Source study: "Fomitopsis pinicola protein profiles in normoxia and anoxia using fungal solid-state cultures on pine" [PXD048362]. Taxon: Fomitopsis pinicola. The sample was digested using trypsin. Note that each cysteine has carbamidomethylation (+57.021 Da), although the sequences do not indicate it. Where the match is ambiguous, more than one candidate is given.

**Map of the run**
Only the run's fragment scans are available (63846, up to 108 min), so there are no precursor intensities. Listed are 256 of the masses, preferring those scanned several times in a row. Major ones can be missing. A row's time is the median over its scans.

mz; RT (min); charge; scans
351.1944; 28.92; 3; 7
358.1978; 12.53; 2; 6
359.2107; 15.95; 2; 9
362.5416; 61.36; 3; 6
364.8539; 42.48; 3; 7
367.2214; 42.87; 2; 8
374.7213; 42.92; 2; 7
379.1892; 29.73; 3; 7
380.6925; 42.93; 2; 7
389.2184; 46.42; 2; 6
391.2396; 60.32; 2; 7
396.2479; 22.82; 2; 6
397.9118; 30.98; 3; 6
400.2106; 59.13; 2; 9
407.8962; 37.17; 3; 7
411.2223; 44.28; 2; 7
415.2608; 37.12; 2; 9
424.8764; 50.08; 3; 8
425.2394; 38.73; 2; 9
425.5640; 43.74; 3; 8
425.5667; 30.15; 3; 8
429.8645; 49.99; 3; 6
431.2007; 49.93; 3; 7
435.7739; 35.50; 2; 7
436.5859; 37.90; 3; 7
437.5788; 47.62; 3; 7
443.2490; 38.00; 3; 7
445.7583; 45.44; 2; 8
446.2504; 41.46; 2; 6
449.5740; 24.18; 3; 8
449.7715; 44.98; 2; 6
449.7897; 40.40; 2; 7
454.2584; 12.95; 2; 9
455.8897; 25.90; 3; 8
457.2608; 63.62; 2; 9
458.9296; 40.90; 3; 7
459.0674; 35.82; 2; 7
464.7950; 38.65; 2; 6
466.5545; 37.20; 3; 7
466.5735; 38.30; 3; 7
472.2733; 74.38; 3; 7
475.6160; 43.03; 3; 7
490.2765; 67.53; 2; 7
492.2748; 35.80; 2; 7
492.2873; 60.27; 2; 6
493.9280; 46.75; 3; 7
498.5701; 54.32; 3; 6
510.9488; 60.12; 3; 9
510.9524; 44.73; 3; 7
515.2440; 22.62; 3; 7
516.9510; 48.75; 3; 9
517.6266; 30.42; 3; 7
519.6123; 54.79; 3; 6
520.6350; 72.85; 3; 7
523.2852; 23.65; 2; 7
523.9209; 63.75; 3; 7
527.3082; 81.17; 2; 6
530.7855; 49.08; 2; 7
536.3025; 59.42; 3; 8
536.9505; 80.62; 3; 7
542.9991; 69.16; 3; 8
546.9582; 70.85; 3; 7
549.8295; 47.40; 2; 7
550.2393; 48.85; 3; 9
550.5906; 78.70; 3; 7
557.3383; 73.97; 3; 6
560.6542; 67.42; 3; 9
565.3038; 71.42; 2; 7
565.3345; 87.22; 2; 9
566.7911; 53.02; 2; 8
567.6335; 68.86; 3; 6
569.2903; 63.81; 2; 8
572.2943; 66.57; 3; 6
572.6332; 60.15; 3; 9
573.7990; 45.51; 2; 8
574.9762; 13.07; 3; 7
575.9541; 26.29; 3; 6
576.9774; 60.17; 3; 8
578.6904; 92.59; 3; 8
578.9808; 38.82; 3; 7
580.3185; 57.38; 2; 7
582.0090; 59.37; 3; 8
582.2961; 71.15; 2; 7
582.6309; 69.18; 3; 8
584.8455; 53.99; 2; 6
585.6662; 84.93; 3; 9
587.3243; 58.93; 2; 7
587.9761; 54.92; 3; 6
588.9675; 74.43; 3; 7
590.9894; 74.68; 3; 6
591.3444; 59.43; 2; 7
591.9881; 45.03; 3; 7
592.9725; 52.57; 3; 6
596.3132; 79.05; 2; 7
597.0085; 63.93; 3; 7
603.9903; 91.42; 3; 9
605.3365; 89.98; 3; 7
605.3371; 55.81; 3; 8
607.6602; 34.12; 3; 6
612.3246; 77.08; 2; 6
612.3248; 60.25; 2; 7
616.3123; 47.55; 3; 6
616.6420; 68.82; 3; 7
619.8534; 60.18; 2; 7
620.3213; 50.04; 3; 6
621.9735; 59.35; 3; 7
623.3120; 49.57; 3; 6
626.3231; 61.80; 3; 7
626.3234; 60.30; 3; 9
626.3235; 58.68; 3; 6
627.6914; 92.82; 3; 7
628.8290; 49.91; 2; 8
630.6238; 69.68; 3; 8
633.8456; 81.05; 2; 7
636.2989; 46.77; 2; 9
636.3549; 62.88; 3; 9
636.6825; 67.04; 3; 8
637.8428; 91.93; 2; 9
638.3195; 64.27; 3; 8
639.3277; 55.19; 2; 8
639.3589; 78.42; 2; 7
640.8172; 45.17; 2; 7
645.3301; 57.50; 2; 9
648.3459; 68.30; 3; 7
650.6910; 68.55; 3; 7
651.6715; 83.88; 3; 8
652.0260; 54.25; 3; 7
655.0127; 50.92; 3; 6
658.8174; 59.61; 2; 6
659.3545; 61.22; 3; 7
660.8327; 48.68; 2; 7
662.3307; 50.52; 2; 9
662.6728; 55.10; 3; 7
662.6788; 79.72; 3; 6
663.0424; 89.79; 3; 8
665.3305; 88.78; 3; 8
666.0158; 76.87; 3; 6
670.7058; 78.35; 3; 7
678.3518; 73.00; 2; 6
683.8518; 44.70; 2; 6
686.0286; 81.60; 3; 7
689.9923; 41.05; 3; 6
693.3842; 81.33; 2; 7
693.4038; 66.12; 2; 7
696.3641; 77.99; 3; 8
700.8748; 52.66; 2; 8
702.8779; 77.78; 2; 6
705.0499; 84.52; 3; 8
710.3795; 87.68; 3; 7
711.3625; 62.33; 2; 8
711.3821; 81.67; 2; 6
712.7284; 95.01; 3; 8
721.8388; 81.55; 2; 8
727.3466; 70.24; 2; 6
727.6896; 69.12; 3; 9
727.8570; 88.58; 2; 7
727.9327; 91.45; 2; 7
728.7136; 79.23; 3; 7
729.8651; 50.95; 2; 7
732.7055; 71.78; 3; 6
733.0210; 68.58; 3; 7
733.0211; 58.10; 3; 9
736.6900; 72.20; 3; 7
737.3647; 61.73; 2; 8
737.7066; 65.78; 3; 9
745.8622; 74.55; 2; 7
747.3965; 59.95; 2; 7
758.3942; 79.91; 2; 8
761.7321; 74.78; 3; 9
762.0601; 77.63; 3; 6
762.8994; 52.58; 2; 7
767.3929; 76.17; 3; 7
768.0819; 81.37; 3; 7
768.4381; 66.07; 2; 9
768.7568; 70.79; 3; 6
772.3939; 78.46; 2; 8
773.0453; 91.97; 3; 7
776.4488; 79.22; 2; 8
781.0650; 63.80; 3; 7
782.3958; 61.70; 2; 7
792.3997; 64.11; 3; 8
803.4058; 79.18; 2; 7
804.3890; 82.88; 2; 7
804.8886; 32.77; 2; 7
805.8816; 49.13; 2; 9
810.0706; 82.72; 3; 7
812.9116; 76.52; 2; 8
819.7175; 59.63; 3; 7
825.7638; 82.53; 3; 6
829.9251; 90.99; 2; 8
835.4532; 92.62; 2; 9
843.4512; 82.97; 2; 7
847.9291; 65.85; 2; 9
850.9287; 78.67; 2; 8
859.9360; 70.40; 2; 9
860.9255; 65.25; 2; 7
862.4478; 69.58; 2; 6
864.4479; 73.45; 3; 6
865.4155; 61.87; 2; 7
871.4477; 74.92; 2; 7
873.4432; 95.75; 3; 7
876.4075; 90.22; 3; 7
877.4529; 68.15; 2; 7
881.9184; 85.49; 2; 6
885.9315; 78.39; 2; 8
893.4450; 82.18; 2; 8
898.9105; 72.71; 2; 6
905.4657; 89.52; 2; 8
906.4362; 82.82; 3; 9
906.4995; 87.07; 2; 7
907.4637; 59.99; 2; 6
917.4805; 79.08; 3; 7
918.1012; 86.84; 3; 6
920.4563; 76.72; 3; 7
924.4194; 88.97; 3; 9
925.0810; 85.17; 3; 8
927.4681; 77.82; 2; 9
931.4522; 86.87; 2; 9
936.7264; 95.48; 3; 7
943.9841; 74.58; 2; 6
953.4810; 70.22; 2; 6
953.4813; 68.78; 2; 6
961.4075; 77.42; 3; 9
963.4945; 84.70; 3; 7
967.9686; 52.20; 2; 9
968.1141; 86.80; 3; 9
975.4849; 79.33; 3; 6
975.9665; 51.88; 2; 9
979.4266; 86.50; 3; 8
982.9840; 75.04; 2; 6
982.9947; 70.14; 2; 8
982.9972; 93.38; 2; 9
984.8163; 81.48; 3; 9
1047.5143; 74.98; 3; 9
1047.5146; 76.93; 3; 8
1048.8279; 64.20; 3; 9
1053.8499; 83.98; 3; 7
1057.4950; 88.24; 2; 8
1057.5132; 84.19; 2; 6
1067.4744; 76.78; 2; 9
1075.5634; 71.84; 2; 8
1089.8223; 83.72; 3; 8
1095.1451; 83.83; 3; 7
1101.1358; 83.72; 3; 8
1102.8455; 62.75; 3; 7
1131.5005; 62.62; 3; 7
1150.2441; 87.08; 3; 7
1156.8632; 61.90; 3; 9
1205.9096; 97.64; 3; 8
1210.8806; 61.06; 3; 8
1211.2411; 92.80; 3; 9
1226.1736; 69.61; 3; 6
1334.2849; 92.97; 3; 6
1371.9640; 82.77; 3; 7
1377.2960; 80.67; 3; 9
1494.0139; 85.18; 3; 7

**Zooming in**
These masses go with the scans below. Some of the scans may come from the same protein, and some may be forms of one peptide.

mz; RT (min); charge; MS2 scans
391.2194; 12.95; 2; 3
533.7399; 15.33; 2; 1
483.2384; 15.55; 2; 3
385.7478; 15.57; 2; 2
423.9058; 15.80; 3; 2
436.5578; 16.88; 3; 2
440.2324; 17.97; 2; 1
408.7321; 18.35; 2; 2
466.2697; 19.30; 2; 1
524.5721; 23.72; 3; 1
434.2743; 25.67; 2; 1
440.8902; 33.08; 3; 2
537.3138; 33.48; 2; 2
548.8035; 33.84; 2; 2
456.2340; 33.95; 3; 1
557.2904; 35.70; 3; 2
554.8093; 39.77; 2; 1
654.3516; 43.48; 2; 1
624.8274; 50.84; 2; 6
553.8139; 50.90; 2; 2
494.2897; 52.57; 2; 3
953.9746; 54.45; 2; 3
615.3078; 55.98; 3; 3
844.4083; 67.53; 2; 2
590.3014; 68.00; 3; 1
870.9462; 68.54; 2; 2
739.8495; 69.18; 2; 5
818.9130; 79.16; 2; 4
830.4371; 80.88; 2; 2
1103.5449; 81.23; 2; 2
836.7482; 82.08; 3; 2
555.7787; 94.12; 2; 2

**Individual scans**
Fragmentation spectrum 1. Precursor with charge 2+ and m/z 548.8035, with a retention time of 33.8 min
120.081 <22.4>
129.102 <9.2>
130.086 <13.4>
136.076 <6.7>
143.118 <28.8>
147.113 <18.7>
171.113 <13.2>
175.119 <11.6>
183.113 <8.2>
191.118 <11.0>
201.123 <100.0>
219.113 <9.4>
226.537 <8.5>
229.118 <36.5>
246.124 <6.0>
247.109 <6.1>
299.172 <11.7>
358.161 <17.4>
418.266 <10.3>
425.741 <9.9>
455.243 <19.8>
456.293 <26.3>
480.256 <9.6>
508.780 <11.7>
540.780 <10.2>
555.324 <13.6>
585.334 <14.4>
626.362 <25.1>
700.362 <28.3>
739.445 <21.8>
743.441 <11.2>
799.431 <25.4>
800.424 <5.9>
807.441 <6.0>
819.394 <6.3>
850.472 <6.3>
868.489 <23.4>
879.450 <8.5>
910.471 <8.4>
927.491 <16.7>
Best hit: DLELAHSAIK
Confidence: 0.99
Identified fragments: 129.102 is y1-H2O | 130.086 is y1-NH3 | 147.113 is y1 | 201.123 is a2 | 229.118 is b2 | 358.161 is b3 | 418.266 is y4 | 425.741 is y8-H2O²⁺ | 555.324 is y5 | 626.362 is y6 | 739.445 is y7 | 819.394 is b8-H2O | 850.472 is y8-H2O | 868.489 is y8

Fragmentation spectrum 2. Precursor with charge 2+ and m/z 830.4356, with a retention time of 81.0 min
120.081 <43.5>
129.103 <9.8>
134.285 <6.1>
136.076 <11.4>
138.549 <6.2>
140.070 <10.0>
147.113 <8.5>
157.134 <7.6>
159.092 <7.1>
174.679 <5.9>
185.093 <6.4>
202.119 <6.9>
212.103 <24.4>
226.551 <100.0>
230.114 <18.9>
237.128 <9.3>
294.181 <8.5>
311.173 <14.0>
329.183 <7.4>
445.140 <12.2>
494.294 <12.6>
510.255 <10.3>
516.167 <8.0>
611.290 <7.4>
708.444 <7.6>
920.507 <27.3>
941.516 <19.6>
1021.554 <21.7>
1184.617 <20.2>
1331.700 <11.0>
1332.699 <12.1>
Best hit: QTVFYTPDTITVFK
Confidence: 0.99
Identified fragments: 120.081 is Imm-F | 129.103 is y1-H2O | 136.076 is Imm-Y | 147.113 is y1 | 202.119 is a2 | 212.103 is b2-H2O | 230.114 is b2 | 294.181 is y2 | 311.173 is b3-H2O | 329.183 is b3 | 494.294 is y4 | 920.507 is y8 | 1021.554 is y9 | 1184.617 is y10 | 1331.700 is y11 | 1332.699 is y11 iso1

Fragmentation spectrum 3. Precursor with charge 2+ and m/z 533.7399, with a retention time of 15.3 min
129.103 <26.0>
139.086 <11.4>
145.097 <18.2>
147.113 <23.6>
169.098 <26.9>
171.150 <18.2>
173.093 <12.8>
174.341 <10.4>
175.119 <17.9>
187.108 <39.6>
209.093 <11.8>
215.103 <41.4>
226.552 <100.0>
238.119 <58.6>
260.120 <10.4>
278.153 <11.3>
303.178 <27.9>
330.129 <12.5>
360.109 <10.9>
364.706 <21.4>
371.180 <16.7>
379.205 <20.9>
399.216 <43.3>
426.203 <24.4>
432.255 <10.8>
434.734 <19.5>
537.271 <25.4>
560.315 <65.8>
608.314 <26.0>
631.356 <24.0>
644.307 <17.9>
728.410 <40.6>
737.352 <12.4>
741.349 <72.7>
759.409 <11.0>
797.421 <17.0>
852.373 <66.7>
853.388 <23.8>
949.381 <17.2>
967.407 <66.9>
Best hit: VDDEASATMK
Confidence: 0.99
Identified fragments: 129.103 is y1-H2O | 147.113 is y1 | 187.108 is a2 | 215.103 is b2 | 278.153 is y2 | 330.129 is b3 | 379.205 is y3 | 537.271 is y5 | 608.314 is y6 | 737.352 is y7 | 852.373 is y8 | 967.407 is y9

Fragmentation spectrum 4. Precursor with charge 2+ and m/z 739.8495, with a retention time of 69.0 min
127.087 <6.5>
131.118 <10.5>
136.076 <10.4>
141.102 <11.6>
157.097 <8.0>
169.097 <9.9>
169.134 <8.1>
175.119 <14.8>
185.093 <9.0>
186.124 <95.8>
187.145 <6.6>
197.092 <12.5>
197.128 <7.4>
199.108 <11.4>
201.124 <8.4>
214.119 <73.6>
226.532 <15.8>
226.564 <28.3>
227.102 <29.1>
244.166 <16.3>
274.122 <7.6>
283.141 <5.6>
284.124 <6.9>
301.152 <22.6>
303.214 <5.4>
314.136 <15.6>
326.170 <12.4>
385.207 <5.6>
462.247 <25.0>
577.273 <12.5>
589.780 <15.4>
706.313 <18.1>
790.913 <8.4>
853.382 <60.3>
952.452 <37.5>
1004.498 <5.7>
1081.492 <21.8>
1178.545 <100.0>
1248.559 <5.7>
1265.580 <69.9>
Best hit: NVSPEVFEDTWR
Confidence: 0.99
Identified fragments: 157.097 is SP-CO internal | 175.119 is y1 | 185.093 is SP internal | 186.124 is a2 | 197.092 is b2-NH3 | 199.108 is PE-CO internal | 214.119 is b2 | 227.102 is PE internal | 283.141 is b3-H2O | 284.124 is b3-NH3 | 301.152 is b3 | 314.136 is SPE internal | 326.170 is PEV internal | 462.247 is y3 | 577.273 is y4 | 589.780 is y9²⁺ | 706.313 is y5 | 853.382 is y6 | 952.452 is y7 | 1081.492 is y8 | 1178.545 is y9 | 1248.559 is y10-NH3 | 1265.580 is y10

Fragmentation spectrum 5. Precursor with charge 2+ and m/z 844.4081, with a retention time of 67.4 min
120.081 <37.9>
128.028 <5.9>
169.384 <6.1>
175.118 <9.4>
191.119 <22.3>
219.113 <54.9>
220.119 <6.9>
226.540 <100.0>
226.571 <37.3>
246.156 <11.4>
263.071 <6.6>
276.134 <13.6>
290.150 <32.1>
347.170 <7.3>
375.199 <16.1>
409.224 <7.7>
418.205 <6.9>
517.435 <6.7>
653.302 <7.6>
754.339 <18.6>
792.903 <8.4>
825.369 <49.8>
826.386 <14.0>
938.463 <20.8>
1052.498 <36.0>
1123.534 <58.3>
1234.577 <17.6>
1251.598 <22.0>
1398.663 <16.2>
Best hit: FAAFQANLATYDEAR
Confidence: 0.99
Identified fragments: 120.081 is Imm-F | 175.118 is y1 | 191.119 is a2 | 219.113 is b2 | 246.156 is y2 | 276.134 is FQ internal | 290.150 is b3 | 347.170 is AFQ internal | 375.199 is y3 | 418.205 is AAFQ internal | 754.339 is y6 | 825.369 is y7 | 938.463 is y8 | 1052.498 is y9 | 1123.534 is y10 | 1234.577 is y11-NH3 | 1251.598 is y11 | 1398.663 is y12

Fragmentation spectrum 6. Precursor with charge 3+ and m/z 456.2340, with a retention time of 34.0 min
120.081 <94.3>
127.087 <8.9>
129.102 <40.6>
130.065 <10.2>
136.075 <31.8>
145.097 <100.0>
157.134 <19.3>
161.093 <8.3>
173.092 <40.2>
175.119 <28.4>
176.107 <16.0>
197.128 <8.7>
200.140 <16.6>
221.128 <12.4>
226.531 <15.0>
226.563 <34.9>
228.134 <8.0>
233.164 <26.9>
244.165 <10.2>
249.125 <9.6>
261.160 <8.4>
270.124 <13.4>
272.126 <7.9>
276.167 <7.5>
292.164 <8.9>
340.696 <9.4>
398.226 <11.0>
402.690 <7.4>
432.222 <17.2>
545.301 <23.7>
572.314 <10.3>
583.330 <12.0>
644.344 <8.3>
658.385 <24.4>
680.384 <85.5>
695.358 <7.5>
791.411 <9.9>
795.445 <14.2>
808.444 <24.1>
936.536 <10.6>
Best hit: QWEQHLIQER
Confidence: 0.90
Identified fragments: 175.119 is y1 | 398.226 is y6²⁺ | 402.690 is b6-H2O²⁺ | 432.222 is y3 | 545.301 is y4 | 658.385 is y5 | 795.445 is y6

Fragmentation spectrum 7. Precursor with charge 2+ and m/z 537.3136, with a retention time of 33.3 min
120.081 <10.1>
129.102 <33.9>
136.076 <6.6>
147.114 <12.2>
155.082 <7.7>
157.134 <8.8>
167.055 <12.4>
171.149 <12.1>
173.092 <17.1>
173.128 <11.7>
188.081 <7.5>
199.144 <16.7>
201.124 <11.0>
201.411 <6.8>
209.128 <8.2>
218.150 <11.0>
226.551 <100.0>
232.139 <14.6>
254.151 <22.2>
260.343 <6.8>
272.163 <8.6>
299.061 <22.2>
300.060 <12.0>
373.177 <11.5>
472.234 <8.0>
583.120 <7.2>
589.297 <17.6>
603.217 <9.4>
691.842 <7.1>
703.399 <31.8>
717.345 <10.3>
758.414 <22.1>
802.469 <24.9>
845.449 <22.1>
Best hit: ATVVADSVIAK
Confidence: 0.99
Identified fragments: 129.102 is y1-H2O | 147.114 is y1 | 155.082 is b2-H2O | 173.092 is b2 | 201.124 is y2-NH3 | 218.150 is y2 | 254.151 is b3-H2O | 272.163 is b3 | 703.399 is y7 | 802.469 is y8

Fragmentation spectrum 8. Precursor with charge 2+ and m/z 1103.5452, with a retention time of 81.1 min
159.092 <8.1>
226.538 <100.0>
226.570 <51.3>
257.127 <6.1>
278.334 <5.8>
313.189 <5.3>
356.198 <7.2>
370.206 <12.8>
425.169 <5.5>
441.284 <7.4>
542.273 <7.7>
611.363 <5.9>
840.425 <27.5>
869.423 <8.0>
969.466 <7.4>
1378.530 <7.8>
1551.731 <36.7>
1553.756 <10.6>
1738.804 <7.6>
Best hit: IAQGVWPDEIQEPNYFTAK
Confidence: 0.90
Identified fragments: 159.092 is Imm-W | 313.189 is b3 | 370.206 is b4 | 840.425 is y7 | 869.423 is y14²⁺ | 969.466 is y8 | 1551.731 is y13

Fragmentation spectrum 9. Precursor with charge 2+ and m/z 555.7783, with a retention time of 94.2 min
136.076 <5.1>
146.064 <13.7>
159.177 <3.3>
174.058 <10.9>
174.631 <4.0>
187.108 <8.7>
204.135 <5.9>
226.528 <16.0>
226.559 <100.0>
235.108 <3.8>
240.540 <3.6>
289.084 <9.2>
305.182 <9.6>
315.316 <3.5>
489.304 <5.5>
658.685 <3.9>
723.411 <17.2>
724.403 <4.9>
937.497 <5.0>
Best hit: (+42.01)-MDVSFALTGK
Confidence: 0.99
Identified fragments: 146.064 is a1 | 174.058 is b1 | 187.108 is y2-NH3 | 204.135 is y2 | 289.084 is b2 | 305.182 is y3 | 489.304 is y5 | 723.411 is y7 | 937.497 is y9

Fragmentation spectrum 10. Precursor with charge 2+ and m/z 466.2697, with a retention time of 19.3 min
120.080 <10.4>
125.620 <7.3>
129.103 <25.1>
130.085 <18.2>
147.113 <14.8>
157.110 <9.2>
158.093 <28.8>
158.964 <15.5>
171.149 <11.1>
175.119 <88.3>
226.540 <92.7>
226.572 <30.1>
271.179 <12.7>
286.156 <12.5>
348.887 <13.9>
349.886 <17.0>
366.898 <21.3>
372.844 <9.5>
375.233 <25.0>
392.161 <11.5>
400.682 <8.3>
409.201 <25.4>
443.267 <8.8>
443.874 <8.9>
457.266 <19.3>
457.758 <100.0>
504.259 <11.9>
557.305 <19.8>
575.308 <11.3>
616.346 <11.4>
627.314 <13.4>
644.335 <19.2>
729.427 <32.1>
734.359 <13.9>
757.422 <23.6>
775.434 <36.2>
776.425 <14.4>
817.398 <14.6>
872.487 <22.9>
Best hit: RSLAESLR
Confidence: 0.75
Other candidates: something else (0.25)
Identified fragments: 158.093 is y1-NH3 | 175.119 is y1 | 271.179 is y2-NH3 | 375.233 is y3 | 457.266 is precursor-H2O²⁺ | 457.758 is precursor-NH3²⁺ | 557.305 is b5 | 575.308 is y5 | 627.314 is b6-NH3 | 644.335 is b6 | 729.427 is a7 | 757.422 is b7 | 775.434 is y7

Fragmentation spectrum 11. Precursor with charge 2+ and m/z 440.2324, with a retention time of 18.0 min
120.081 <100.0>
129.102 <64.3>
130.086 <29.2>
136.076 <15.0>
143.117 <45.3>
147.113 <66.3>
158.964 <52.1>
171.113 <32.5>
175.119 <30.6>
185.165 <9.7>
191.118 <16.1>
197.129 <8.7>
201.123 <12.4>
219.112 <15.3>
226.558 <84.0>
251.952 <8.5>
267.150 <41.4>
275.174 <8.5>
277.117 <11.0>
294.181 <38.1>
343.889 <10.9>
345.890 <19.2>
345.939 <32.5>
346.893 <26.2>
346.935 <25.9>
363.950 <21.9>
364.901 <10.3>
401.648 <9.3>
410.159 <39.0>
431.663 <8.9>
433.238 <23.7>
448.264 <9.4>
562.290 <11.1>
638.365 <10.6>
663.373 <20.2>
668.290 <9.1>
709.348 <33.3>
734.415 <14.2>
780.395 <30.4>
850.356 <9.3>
Best hit: VAFESAQK
Confidence: 0.99
Identified fragments: 120.081 is Imm-F | 129.102 is y1-H2O | 130.086 is y1-NH3 | 143.117 is a2 | 147.113 is y1 | 171.113 is b2 | 275.174 is y2 | 433.238 is y4 | 562.290 is y5 | 709.348 is y6 | 780.395 is y7

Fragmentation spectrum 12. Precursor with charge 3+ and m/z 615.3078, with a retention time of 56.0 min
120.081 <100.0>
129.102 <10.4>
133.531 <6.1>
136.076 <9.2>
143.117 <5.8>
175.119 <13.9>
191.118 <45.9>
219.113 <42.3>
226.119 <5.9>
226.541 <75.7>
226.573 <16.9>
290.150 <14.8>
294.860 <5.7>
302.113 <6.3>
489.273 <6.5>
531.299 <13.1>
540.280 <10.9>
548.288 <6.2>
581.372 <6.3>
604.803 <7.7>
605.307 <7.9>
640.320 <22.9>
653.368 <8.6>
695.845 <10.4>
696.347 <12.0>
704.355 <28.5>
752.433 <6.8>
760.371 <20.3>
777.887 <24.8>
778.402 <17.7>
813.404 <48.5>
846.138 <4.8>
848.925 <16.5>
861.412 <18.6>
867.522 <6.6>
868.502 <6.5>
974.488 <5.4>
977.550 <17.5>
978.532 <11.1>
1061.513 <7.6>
Relative to scan 5, the neutral mass is about 156.10 Da heavier. Recurring here: scan 5's b2, b3 and y1. Shifted by that mass: that scan's y3 to 531.299 (y4 here).
Best hit: FAAFQANLATYDEARR
Confidence: 0.99
Identified fragments: 120.081 is Imm-F | 136.076 is Imm-Y | 175.119 is y1 | 191.118 is a2 | 219.113 is b2 | 290.150 is b3 | 531.299 is y4 | 604.803 is y10²⁺ | 605.307 is y10²⁺ iso1 | 640.320 is y11²⁺ | 695.845 is y12-NH3²⁺ | 696.347 is y12-NH3²⁺ iso1 | 704.355 is y12²⁺ | 777.887 is y13²⁺ | 813.404 is y14²⁺ | 848.925 is y15²⁺

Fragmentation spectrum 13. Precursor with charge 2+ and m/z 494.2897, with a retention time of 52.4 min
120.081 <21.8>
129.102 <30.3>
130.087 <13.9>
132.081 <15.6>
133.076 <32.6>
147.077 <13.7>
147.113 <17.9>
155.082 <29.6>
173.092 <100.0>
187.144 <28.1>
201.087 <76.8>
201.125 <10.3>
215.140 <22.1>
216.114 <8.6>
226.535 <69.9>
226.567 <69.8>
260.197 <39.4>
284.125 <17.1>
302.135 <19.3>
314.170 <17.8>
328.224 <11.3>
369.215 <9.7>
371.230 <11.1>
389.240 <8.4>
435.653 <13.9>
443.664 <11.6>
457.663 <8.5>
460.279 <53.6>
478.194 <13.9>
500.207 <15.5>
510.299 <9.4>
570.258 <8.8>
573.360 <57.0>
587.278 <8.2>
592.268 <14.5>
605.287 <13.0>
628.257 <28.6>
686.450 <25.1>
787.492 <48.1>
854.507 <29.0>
Best hit: AETLIAELK
Confidence: 0.99
Identified fragments: 129.102 is y1-H2O | 130.087 is y1-NH3 | 147.113 is y1 | 173.092 is a2 | 187.144 is TL-CO internal | 201.087 is b2 | 215.140 is TL internal | 260.197 is y2 | 284.125 is b3-H2O | 302.135 is b3 | 314.170 is IAE internal | 328.224 is TLI internal | 371.230 is y3-H2O | 389.240 is y3 | 460.279 is y4 | 573.360 is y5 | 686.450 is y6 | 787.492 is y7

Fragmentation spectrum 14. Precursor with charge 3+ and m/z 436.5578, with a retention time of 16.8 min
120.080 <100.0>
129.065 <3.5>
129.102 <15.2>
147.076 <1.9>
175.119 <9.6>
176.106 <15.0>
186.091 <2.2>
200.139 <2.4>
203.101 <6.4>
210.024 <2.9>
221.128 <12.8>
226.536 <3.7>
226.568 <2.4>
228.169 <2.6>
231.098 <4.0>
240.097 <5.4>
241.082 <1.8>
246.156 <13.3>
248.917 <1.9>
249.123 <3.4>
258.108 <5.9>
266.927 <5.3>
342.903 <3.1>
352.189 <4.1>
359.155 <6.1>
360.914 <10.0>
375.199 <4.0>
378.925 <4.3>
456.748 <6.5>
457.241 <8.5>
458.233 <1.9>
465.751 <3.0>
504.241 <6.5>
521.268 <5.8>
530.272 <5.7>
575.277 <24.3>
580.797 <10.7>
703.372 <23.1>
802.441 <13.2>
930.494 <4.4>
Best hit: FTEQVKAEEAR
Confidence: 0.99
Identified fragments: 120.080 is Imm-F | 175.119 is y1 | 200.139 is KA internal | 203.101 is TE-CO internal | 221.128 is a2 | 228.169 is VK internal | 231.098 is TE internal | 240.097 is EQ-H2O internal | 246.156 is y2 | 249.123 is b2 | 258.108 is EQ internal | 352.189 is y6²⁺ | 359.155 is TEQ internal | 375.199 is y3 | 456.748 is y8-H2O²⁺ | 457.241 is y8-NH3²⁺ | 458.233 is b8-H2O²⁺ | 465.751 is y8²⁺ | 504.241 is y4 | 521.268 is y9-H2O²⁺ | 530.272 is y9²⁺ | 575.277 is y5 | 580.797 is y10²⁺ | 703.372 is y6 | 802.441 is y7 | 930.494 is y8

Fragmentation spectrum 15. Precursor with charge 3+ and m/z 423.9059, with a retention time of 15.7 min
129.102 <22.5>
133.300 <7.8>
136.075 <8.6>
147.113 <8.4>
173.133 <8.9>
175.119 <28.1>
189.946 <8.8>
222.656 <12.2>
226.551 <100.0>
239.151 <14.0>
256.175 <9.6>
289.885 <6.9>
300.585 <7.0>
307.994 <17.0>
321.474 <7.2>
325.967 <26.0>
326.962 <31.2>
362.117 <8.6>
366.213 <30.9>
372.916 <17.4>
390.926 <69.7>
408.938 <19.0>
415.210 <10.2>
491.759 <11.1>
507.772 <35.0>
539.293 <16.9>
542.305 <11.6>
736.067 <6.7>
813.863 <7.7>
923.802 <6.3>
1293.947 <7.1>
Best hit: VRPADATDRLR
Confidence: 0.99
Identified fragments: 175.119 is y1 | 222.656 is y3²⁺ | 239.151 is b2-NH3 | 256.175 is b2 | 366.213 is y6²⁺ | 415.210 is y7-NH3²⁺ | 491.759 is b9²⁺ | 507.772 is y9²⁺ | 539.293 is b5 | 542.305 is y4-NH3

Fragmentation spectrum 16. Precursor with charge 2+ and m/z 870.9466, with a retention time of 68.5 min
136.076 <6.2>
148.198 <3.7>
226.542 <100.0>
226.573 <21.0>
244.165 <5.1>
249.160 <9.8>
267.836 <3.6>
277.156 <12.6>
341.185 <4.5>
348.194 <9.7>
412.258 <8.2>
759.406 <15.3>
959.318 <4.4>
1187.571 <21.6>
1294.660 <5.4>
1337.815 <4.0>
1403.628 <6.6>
Best hit: YIAVTFATDPSYPAPK
Confidence: 0.90
Identified fragments: 136.076 is Imm-Y | 244.165 is y2 | 249.160 is a2 | 277.156 is b2 | 348.194 is b3 | 412.258 is y4 | 759.406 is y7

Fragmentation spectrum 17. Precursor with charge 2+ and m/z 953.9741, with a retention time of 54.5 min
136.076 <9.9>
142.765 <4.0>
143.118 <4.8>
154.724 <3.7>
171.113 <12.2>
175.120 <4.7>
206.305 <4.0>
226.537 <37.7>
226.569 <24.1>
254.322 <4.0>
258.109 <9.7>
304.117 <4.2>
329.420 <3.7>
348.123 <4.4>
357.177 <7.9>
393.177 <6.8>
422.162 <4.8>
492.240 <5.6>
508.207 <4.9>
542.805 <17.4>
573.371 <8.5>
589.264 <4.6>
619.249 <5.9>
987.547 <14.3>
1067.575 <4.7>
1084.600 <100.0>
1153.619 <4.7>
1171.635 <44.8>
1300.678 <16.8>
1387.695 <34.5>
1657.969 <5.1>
Best hit: VAADYSESPPTSETLAIR
Confidence: 0.99
Identified fragments: 136.076 is Imm-Y | 143.118 is a2 | 171.113 is b2 | 175.120 is y1 | 258.109 is AAD internal | 357.177 is b4 | 542.805 is y10²⁺ | 573.371 is y5 | 589.264 is b6-H2O | 987.547 is y9 | 1067.575 is y10-NH3 | 1084.600 is y10 | 1153.619 is y11-H2O | 1171.635 is y11 | 1300.678 is y12

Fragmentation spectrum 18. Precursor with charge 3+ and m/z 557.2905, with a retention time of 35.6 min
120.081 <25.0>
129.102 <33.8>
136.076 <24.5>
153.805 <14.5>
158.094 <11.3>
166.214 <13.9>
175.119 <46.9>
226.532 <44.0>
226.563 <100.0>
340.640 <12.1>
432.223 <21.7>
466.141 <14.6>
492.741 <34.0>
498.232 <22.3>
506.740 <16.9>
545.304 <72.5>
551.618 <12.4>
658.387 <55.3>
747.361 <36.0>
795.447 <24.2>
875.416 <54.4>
Compared with scan 6, the neutral mass is about 303.17 Da heavier. The peaks in common include that scan's y1, y3, y4, y5 and y6.
Best hit: FRQWEQHLIQER
Confidence: 0.99
Identified fragments: 120.081 is Imm-F | 158.094 is y1-NH3 | 175.119 is y1 | 432.223 is y3 | 498.232 is b7-NH3²⁺ | 506.740 is b7²⁺ | 545.304 is y4 | 551.618 is precursor-NH3³⁺ | 658.387 is y5 | 747.361 is b5 | 795.447 is y6 | 875.416 is b6

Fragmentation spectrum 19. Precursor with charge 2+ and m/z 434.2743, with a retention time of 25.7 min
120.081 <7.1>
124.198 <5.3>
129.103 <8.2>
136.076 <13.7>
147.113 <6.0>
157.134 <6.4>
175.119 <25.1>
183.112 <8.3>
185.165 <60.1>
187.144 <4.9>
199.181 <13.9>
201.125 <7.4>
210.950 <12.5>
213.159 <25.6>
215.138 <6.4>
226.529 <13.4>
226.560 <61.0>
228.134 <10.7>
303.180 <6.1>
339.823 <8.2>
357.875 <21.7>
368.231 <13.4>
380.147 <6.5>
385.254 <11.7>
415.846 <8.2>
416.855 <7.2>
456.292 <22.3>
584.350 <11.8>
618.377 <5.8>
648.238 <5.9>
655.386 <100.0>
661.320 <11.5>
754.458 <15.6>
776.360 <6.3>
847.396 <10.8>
Best hit: LVAQAPIR
Confidence: 0.99
Identified fragments: 175.119 is y1 | 185.165 is a2 | 213.159 is b2 | 368.231 is y3-NH3 | 385.254 is y3 | 456.292 is y4 | 584.350 is y5 | 655.386 is y6 | 754.458 is y7

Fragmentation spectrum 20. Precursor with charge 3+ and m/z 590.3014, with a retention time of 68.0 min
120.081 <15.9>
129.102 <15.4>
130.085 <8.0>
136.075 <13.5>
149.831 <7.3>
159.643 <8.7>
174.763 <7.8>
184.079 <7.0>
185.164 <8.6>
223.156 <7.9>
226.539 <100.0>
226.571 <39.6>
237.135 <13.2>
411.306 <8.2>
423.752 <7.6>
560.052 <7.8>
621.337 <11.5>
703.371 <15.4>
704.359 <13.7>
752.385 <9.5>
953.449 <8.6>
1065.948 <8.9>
Best hit: HVVGIDMSNIIDQAEK
Confidence: 0.90
Identified fragments: 129.102 is y1-H2O | 130.085 is y1-NH3 | 237.135 is b2 | 621.337 is b6 | 703.371 is y6 | 752.385 is b7 | 953.449 is b9

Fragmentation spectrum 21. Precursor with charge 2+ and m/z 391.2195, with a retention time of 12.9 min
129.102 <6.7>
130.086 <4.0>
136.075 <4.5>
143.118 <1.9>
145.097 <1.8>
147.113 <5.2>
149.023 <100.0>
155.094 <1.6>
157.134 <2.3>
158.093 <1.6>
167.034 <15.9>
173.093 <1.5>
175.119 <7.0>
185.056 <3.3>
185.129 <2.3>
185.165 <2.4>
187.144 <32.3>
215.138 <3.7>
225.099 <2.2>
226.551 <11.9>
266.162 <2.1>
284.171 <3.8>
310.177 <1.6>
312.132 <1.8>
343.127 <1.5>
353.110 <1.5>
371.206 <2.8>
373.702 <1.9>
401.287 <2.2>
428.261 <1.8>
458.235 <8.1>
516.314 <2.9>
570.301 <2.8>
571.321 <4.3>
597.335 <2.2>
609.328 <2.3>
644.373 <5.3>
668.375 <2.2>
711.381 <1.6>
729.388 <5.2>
Best hit: GHADLLR
Confidence: 0.35
Other candidates: something else (0.65)
Identified fragments: 158.093 is y1-NH3 | 175.119 is y1 | 401.287 is y3 | 516.314 is y4

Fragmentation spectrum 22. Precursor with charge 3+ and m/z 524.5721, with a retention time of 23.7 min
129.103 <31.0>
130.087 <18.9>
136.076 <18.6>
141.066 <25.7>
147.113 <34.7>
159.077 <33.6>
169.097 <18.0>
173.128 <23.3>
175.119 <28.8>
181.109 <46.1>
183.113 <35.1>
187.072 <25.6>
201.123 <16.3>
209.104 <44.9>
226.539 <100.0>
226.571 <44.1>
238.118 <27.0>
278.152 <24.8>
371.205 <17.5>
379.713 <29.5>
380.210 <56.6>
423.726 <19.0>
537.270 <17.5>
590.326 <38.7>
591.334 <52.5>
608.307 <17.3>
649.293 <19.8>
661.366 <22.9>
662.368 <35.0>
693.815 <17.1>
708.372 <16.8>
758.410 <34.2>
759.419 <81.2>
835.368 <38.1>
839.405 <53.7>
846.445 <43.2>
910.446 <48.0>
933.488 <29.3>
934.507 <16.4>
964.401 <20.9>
Against scan 3, the neutral mass is about 505.23 Da heavier. Shared peaks include that scan's y1, y2, y5 and y6.
Best hit: GEYRVDDEASATMK
Confidence: 0.90
Identified fragments: 129.103 is y1-H2O | 130.087 is y1-NH3 | 136.076 is Imm-Y | 147.113 is y1 | 159.077 is a2 | 187.072 is b2 | 278.152 is y2 | 537.270 is y5 | 608.307 is y6 | 964.401 is b8

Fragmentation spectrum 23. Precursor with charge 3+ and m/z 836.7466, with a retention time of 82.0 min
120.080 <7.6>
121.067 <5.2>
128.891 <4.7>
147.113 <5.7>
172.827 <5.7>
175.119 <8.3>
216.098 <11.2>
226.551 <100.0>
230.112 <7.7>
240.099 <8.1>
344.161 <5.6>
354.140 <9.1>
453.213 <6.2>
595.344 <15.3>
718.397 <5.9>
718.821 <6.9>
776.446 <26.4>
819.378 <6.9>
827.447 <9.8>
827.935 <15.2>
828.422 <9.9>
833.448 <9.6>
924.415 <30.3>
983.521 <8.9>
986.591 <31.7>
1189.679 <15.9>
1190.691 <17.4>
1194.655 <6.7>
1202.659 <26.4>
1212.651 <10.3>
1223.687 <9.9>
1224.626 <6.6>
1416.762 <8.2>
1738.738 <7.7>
Best hit: TNVGTHFLLTQLCVPYMEEQK
Confidence: 0.80
Other candidates: something else (0.20)
Identified fragments: 120.080 is Imm-F | 147.113 is y1 | 216.098 is b2 | 924.415 is y7 | 983.521 is b9 | 1212.651 is b11

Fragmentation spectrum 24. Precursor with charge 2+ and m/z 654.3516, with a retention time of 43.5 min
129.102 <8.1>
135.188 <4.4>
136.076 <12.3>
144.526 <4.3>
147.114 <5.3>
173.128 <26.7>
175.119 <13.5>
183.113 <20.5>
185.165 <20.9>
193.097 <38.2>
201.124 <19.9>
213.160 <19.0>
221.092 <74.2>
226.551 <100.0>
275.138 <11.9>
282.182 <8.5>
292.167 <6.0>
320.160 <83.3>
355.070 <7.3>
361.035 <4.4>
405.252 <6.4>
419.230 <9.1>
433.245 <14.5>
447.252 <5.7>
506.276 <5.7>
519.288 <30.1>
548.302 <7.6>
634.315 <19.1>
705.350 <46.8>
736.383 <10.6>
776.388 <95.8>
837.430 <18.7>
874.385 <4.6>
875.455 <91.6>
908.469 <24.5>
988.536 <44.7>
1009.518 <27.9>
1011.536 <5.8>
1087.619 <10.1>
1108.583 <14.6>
Best hit: GYVIVAADTTAAR
Confidence: 0.99
Identified fragments: 136.076 is Imm-Y | 175.119 is y1 | 185.165 is VI-CO internal | 193.097 is a2 | 213.160 is VI internal | 221.092 is b2 | 292.167 is a3 | 320.160 is b3 | 405.252 is a4 | 433.245 is b4 | 519.288 is y5 | 634.315 is y6 | 705.350 is y7 | 776.388 is y8 | 875.455 is y9 | 988.536 is y10 | 1087.619 is y11

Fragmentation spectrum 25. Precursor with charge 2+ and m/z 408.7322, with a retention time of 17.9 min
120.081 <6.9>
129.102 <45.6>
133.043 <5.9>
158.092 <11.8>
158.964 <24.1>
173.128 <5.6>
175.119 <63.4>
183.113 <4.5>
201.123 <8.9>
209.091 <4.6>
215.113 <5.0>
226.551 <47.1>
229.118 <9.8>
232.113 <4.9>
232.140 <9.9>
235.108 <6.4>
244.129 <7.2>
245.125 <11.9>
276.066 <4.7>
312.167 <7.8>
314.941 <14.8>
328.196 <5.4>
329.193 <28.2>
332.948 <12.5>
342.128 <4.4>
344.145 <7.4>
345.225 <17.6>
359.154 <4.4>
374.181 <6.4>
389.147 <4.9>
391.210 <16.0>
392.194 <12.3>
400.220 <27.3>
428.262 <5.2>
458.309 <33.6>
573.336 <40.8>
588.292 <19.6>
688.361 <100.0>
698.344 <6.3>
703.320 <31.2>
Best hit: KDDLLGR
Confidence: 0.99
Identified fragments: 158.092 is y1-NH3 | 175.119 is y1 | 201.123 is DL-CO internal | 215.113 is y2-NH3 | 229.118 is DL internal | 232.140 is y2 | 244.129 is b2 | 328.196 is y3-NH3 | 342.128 is b3-NH3 | 344.145 is DDL internal | 345.225 is y3 | 359.154 is b3 | 400.220 is precursor-NH3²⁺ | 458.309 is y4 | 573.336 is y5 | 688.361 is y6

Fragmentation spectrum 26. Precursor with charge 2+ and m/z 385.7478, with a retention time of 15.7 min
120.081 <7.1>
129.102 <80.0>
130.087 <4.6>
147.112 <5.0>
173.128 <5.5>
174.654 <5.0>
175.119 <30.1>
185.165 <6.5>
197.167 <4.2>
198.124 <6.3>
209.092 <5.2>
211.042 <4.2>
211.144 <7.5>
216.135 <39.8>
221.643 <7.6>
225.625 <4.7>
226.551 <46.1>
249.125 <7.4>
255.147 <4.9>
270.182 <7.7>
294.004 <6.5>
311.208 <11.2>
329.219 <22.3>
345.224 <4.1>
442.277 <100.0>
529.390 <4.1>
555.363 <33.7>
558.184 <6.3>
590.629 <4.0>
Best hit: SKIPIGR
Confidence: 0.65
Other candidates: SKIPLGR (0.10); something else (0.25)
Identified fragments for the leading candidate: 175.119 is y1 | 198.124 is b2-H2O | 211.144 is IP internal | 216.135 is b2 | 221.643 is y4²⁺ | 270.182 is b5²⁺ | 311.208 is b3-H2O | 329.219 is b3 | 345.224 is y3 | 442.277 is y4 | 555.363 is y5

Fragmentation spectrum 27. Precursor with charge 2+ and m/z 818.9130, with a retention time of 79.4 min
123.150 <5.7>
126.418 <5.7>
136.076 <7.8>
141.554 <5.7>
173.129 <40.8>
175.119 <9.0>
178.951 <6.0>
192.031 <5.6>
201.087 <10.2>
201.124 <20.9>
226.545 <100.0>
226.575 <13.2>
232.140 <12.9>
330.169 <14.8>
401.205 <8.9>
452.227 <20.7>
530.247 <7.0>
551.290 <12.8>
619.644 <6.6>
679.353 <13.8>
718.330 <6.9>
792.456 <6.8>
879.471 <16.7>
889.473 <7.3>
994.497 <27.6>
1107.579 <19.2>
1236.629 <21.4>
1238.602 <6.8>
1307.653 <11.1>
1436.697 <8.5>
Best hit: SLEAELDSLQVGYGR
Confidence: 0.99
Identified fragments: 136.076 is Imm-Y | 173.129 is a2 | 175.119 is y1 | 201.087 is EA internal | 201.124 is b2 | 232.140 is y2 | 330.169 is b3 | 401.205 is b4 | 452.227 is y4 | 530.247 is b5 | 551.290 is y5 | 679.353 is y6 | 879.471 is y8 | 994.497 is y9 | 1107.579 is y10 | 1236.629 is y11 | 1307.653 is y12 | 1436.697 is y13

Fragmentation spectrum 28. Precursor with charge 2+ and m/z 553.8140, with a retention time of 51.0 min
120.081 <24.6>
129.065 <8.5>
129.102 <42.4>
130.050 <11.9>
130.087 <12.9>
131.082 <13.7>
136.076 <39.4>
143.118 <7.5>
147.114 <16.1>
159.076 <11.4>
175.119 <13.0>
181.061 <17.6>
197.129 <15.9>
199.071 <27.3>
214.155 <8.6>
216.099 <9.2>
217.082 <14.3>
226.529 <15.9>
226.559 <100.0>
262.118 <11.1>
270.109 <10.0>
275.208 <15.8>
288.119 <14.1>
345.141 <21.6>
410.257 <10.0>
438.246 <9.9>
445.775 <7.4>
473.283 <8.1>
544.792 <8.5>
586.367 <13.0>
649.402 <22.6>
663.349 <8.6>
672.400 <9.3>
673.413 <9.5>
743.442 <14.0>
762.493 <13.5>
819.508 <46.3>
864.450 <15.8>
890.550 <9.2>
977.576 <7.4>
Best hit: (+42.01)-SSAGLFNIKK
Confidence: 0.99
Identified fragments: 120.081 is Imm-F | 129.065 is AG internal | 129.102 is y1-H2O | 130.050 is b1 | 130.087 is y1-NH3 | 131.082 is SA-CO internal | 147.114 is y1 | 159.076 is SA internal | 199.071 is b2-H2O | 216.099 is SAG internal | 217.082 is b2 | 262.118 is FN internal | 270.109 is b3-H2O | 275.208 is y2 | 288.119 is b3 | 345.141 is b4 | 410.257 is y7²⁺ | 445.775 is y8²⁺ | 649.402 is y5 | 762.493 is y6 | 819.508 is y7 | 890.550 is y8 | 977.576 is y9

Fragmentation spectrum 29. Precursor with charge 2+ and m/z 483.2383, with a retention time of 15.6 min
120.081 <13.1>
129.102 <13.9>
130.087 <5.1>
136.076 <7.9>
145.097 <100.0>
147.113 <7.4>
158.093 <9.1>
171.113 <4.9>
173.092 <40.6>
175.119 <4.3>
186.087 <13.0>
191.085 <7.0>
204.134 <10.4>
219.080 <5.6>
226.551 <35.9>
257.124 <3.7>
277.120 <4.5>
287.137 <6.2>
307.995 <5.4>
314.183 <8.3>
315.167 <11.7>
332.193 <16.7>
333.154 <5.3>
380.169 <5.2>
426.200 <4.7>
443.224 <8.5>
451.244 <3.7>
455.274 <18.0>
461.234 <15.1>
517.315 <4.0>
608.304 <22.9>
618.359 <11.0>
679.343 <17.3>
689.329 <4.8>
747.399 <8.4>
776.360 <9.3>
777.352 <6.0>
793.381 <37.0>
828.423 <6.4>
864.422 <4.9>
Best hit: TANAFEQGK
Confidence: 0.99
Identified fragments: 120.081 is Imm-F | 129.102 is y1-H2O | 130.087 is y1-NH3 | 145.097 is a2 | 147.113 is y1 | 158.093 is AN-CO internal | 173.092 is b2 | 186.087 is AN internal | 204.134 is y2 | 257.124 is ANA internal | 277.120 is FE internal | 287.137 is b3 | 314.183 is y3-H2O | 315.167 is y3-NH3 | 332.193 is y3 | 333.154 is NAF internal | 443.224 is y4-H2O | 461.234 is y4 | 608.304 is y5 | 679.343 is y6 | 776.360 is y7-NH3 | 793.381 is y7 | 864.422 is y8

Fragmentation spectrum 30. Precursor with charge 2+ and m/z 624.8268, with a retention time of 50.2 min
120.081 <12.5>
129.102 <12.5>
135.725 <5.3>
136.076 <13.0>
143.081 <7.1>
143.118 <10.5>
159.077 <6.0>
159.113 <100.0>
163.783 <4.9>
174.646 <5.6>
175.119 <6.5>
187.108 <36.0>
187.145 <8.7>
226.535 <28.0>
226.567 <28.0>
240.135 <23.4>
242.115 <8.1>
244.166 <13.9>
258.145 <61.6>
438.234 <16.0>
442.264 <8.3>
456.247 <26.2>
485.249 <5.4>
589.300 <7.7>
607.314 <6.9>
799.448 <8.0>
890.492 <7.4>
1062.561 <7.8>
Best hit: none found

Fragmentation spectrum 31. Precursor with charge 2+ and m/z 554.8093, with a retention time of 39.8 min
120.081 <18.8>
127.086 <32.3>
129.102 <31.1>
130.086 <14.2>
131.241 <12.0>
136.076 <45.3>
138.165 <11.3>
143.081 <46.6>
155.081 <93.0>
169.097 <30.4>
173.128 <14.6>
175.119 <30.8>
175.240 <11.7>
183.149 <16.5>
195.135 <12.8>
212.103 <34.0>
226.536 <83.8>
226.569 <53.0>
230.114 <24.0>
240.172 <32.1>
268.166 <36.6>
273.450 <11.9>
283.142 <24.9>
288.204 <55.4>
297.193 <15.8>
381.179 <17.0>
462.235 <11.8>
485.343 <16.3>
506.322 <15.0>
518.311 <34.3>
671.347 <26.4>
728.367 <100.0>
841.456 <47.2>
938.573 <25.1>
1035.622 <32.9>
Best hit: GPIIGPNGDIR
Confidence: 0.99
Identified fragments: 127.086 is a2 | 155.081 is b2 | 175.119 is y1 | 212.103 is PN internal | 240.172 is a3 | 268.166 is b3 | 288.204 is y2 | 671.347 is y6 | 728.367 is y7 | 841.456 is y8

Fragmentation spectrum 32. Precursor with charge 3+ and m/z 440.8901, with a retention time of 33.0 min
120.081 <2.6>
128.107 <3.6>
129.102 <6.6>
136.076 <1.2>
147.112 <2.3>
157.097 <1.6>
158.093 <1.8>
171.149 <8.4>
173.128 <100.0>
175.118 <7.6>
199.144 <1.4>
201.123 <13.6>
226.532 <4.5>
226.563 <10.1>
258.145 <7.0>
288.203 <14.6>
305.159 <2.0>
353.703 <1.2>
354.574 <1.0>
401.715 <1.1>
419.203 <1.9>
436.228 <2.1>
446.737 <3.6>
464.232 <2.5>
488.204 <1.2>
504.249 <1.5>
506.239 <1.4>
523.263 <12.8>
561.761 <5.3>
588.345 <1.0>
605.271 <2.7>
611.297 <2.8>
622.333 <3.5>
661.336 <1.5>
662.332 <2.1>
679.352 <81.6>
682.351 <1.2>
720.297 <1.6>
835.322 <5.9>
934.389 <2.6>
Best hit: VVDDGEFRDIR
Confidence: 0.99
Identified fragments: 120.081 is Imm-F | 158.093 is y1-NH3 | 171.149 is a2 | 175.118 is y1 | 199.144 is b2 | 288.203 is y2 | 353.703 is y5²⁺ | 446.737 is y7²⁺ | 504.249 is y8²⁺ | 561.761 is y9²⁺ | 611.297 is y10²⁺
Apparently also in the isolation window: SIGVSNFR (2+), giving 201.123 is b2 | 258.145 is b3 | 436.228 is y3 | 523.263 is y4 | 622.333 is y5 | 679.352 is y6

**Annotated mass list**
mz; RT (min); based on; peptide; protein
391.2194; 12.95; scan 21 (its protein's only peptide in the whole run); GHADLLR (only a guess); EF-hand (A0A165U188), if the peptide is right (rests on one peptide)
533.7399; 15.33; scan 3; VDDEASATMK; Dolichyl-diphosphooligosaccharide--protein glycosyltransferase subunit STT3 (S8FSA4)
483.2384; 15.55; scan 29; TANAFEQGK; Dolichyl-diphosphooligosaccharide--protein glycosyltransferase subunit STT3 (S8FSA4)
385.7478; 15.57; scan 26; SKIPIGR (uncertain); NAD-binding protein (S8DZD4), if the peptide is right
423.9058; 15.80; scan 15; VRPADATDRLR; BNA1
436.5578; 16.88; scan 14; FTEQVKAEEAR; Septin-type G domain-containing protein (S8DQJ7)
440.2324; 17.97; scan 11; VAFESAQK; RanBD1 domain-containing protein (S8F3M4)
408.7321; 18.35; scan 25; KDDLLGR; Dolichyl-diphosphooligosaccharide--protein glycosyltransferase subunit STT3 (S8FSA4)
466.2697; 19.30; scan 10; RSLAESLR (uncertain); Proteasome subunit beta (S8FPX2), if the peptide is right
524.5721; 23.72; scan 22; GEYRVDDEASATMK; Dolichyl-diphosphooligosaccharide--protein glycosyltransferase subunit STT3 (S8FSA4)
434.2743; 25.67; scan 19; LVAQAPIR; AB hydrolase-1 domain-containing protein (S8EWU6)
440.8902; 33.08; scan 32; VVDDGEFRDIR; BNA1
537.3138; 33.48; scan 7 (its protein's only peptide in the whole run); ATVVADSVIAK; Pentafunctional AROM polypeptide (A0A165RU50) (rests on one peptide)
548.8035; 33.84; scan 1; DLELAHSAIK; Septin-type G domain-containing protein (S8DQJ7)
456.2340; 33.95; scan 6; QWEQHLIQER; Septin-type G domain-containing protein (S8DQJ7)
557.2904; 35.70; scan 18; FRQWEQHLIQER; Septin-type G domain-containing protein (S8DQJ7)
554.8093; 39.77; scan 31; GPIIGPNGDIR; NAD-binding protein (S8DZD4)
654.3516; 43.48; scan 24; GYVIVAADTTAAR; Proteasome subunit beta (S8FPX2)
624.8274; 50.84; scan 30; unlabelled; -
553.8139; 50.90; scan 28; (+42.01)-SSAGLFNIKK; DUF962-domain-containing protein (S8FX60)
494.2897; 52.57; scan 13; AETLIAELK; NAD-binding protein (S8DZD4)
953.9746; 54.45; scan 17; VAADYSESPPTSETLAIR; RanBD1 domain-containing protein (S8F3M4)
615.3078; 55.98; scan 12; FAAFQANLATYDEARR; NAD-binding protein (S8DZD4)
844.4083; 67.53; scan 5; FAAFQANLATYDEAR; NAD-binding protein (S8DZD4)
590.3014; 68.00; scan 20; HVVGIDMSNIIDQAEK; type I protein arginine methyltransferase (S8EPR0)
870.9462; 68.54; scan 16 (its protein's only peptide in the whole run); YIAVTFATDPSYPAPK; Uncharacterized protein (S8E977) (rests on one peptide)
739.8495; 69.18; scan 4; NVSPEVFEDTWR; NAD-binding protein (S8DZD4)
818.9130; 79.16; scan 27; SLEAELDSLQVGYGR; Septin-type G domain-containing protein (S8DQJ7)
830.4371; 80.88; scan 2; QTVFYTPDTITVFK; type I protein arginine methyltransferase (S8EPR0)
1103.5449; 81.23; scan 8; IAQGVWPDEIQEPNYFTAK; Dolichyl-diphosphooligosaccharide--protein glycosyltransferase subunit STT3 (S8FSA4)
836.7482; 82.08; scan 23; TNVGTHFLLTQLCVPYMEEQK (uncertain); NAD-binding protein (S8DZD4), if the peptide is right
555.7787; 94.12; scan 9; (+42.01)-MDVSFALTGK; Proteasome subunit beta (S8FPX2)

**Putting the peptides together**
- Scans 1, 6, 14, 18 and 27: 5 peptides of Septin-type G domain-containing protein (FOMPIDRAFT_1170470, S8DQJ7, Fomitopsis schrenkii). These scans cover residues 328-350 and 356-380 of its 385 residues.
- Scans 2 and 20: 2 peptides of type I protein arginine methyltransferase (FOMPIDRAFT_1027698, S8EPR0, Fomitopsis schrenkii). These scans cover residues 84-99 and 285-298 of its 339 residues.
- Scans 3, 8, 22, 25 and 29: 5 peptides of Dolichyl-diphosphooligosaccharide--protein glycosyltransferase subunit STT3 (FOMPIDRAFT_159423, S8FSA4, Fomitopsis schrenkii). These scans cover residues 660-692, 750-756 and 760-768 of its 783 residues.
- Scans 4, 5, 12, 13 and 31: 5 peptides of NAD-binding protein (FOMPIDRAFT_158748, S8DZD4, Fomitopsis schrenkii). These scans cover residues 89-97, 108-123 and 146-168 of its 320 residues. Scans 23 and 26 may belong here too.
- Scans 9 and 24: 2 peptides of Proteasome subunit beta (FOMPIDRAFT_150898, S8FPX2, Fomitopsis schrenkii). These scans cover residues 1-23 of its 194 residues. Scan 10 may belong here too.
- Scans 11 and 17: 2 peptides of RanBD1 domain-containing protein (FOMPIDRAFT_1026500, S8F3M4, Fomitopsis schrenkii). These scans cover residues 115-132 and 144-151 of its 205 residues.
- Scans 15 and 32: 2 peptides of 3-hydroxyanthranilate 3,4-dioxygenase (BNA1, A0A165KIF0, Daedalea quercina). These scans cover residues 69-79 and 110-120 of its 174 residues.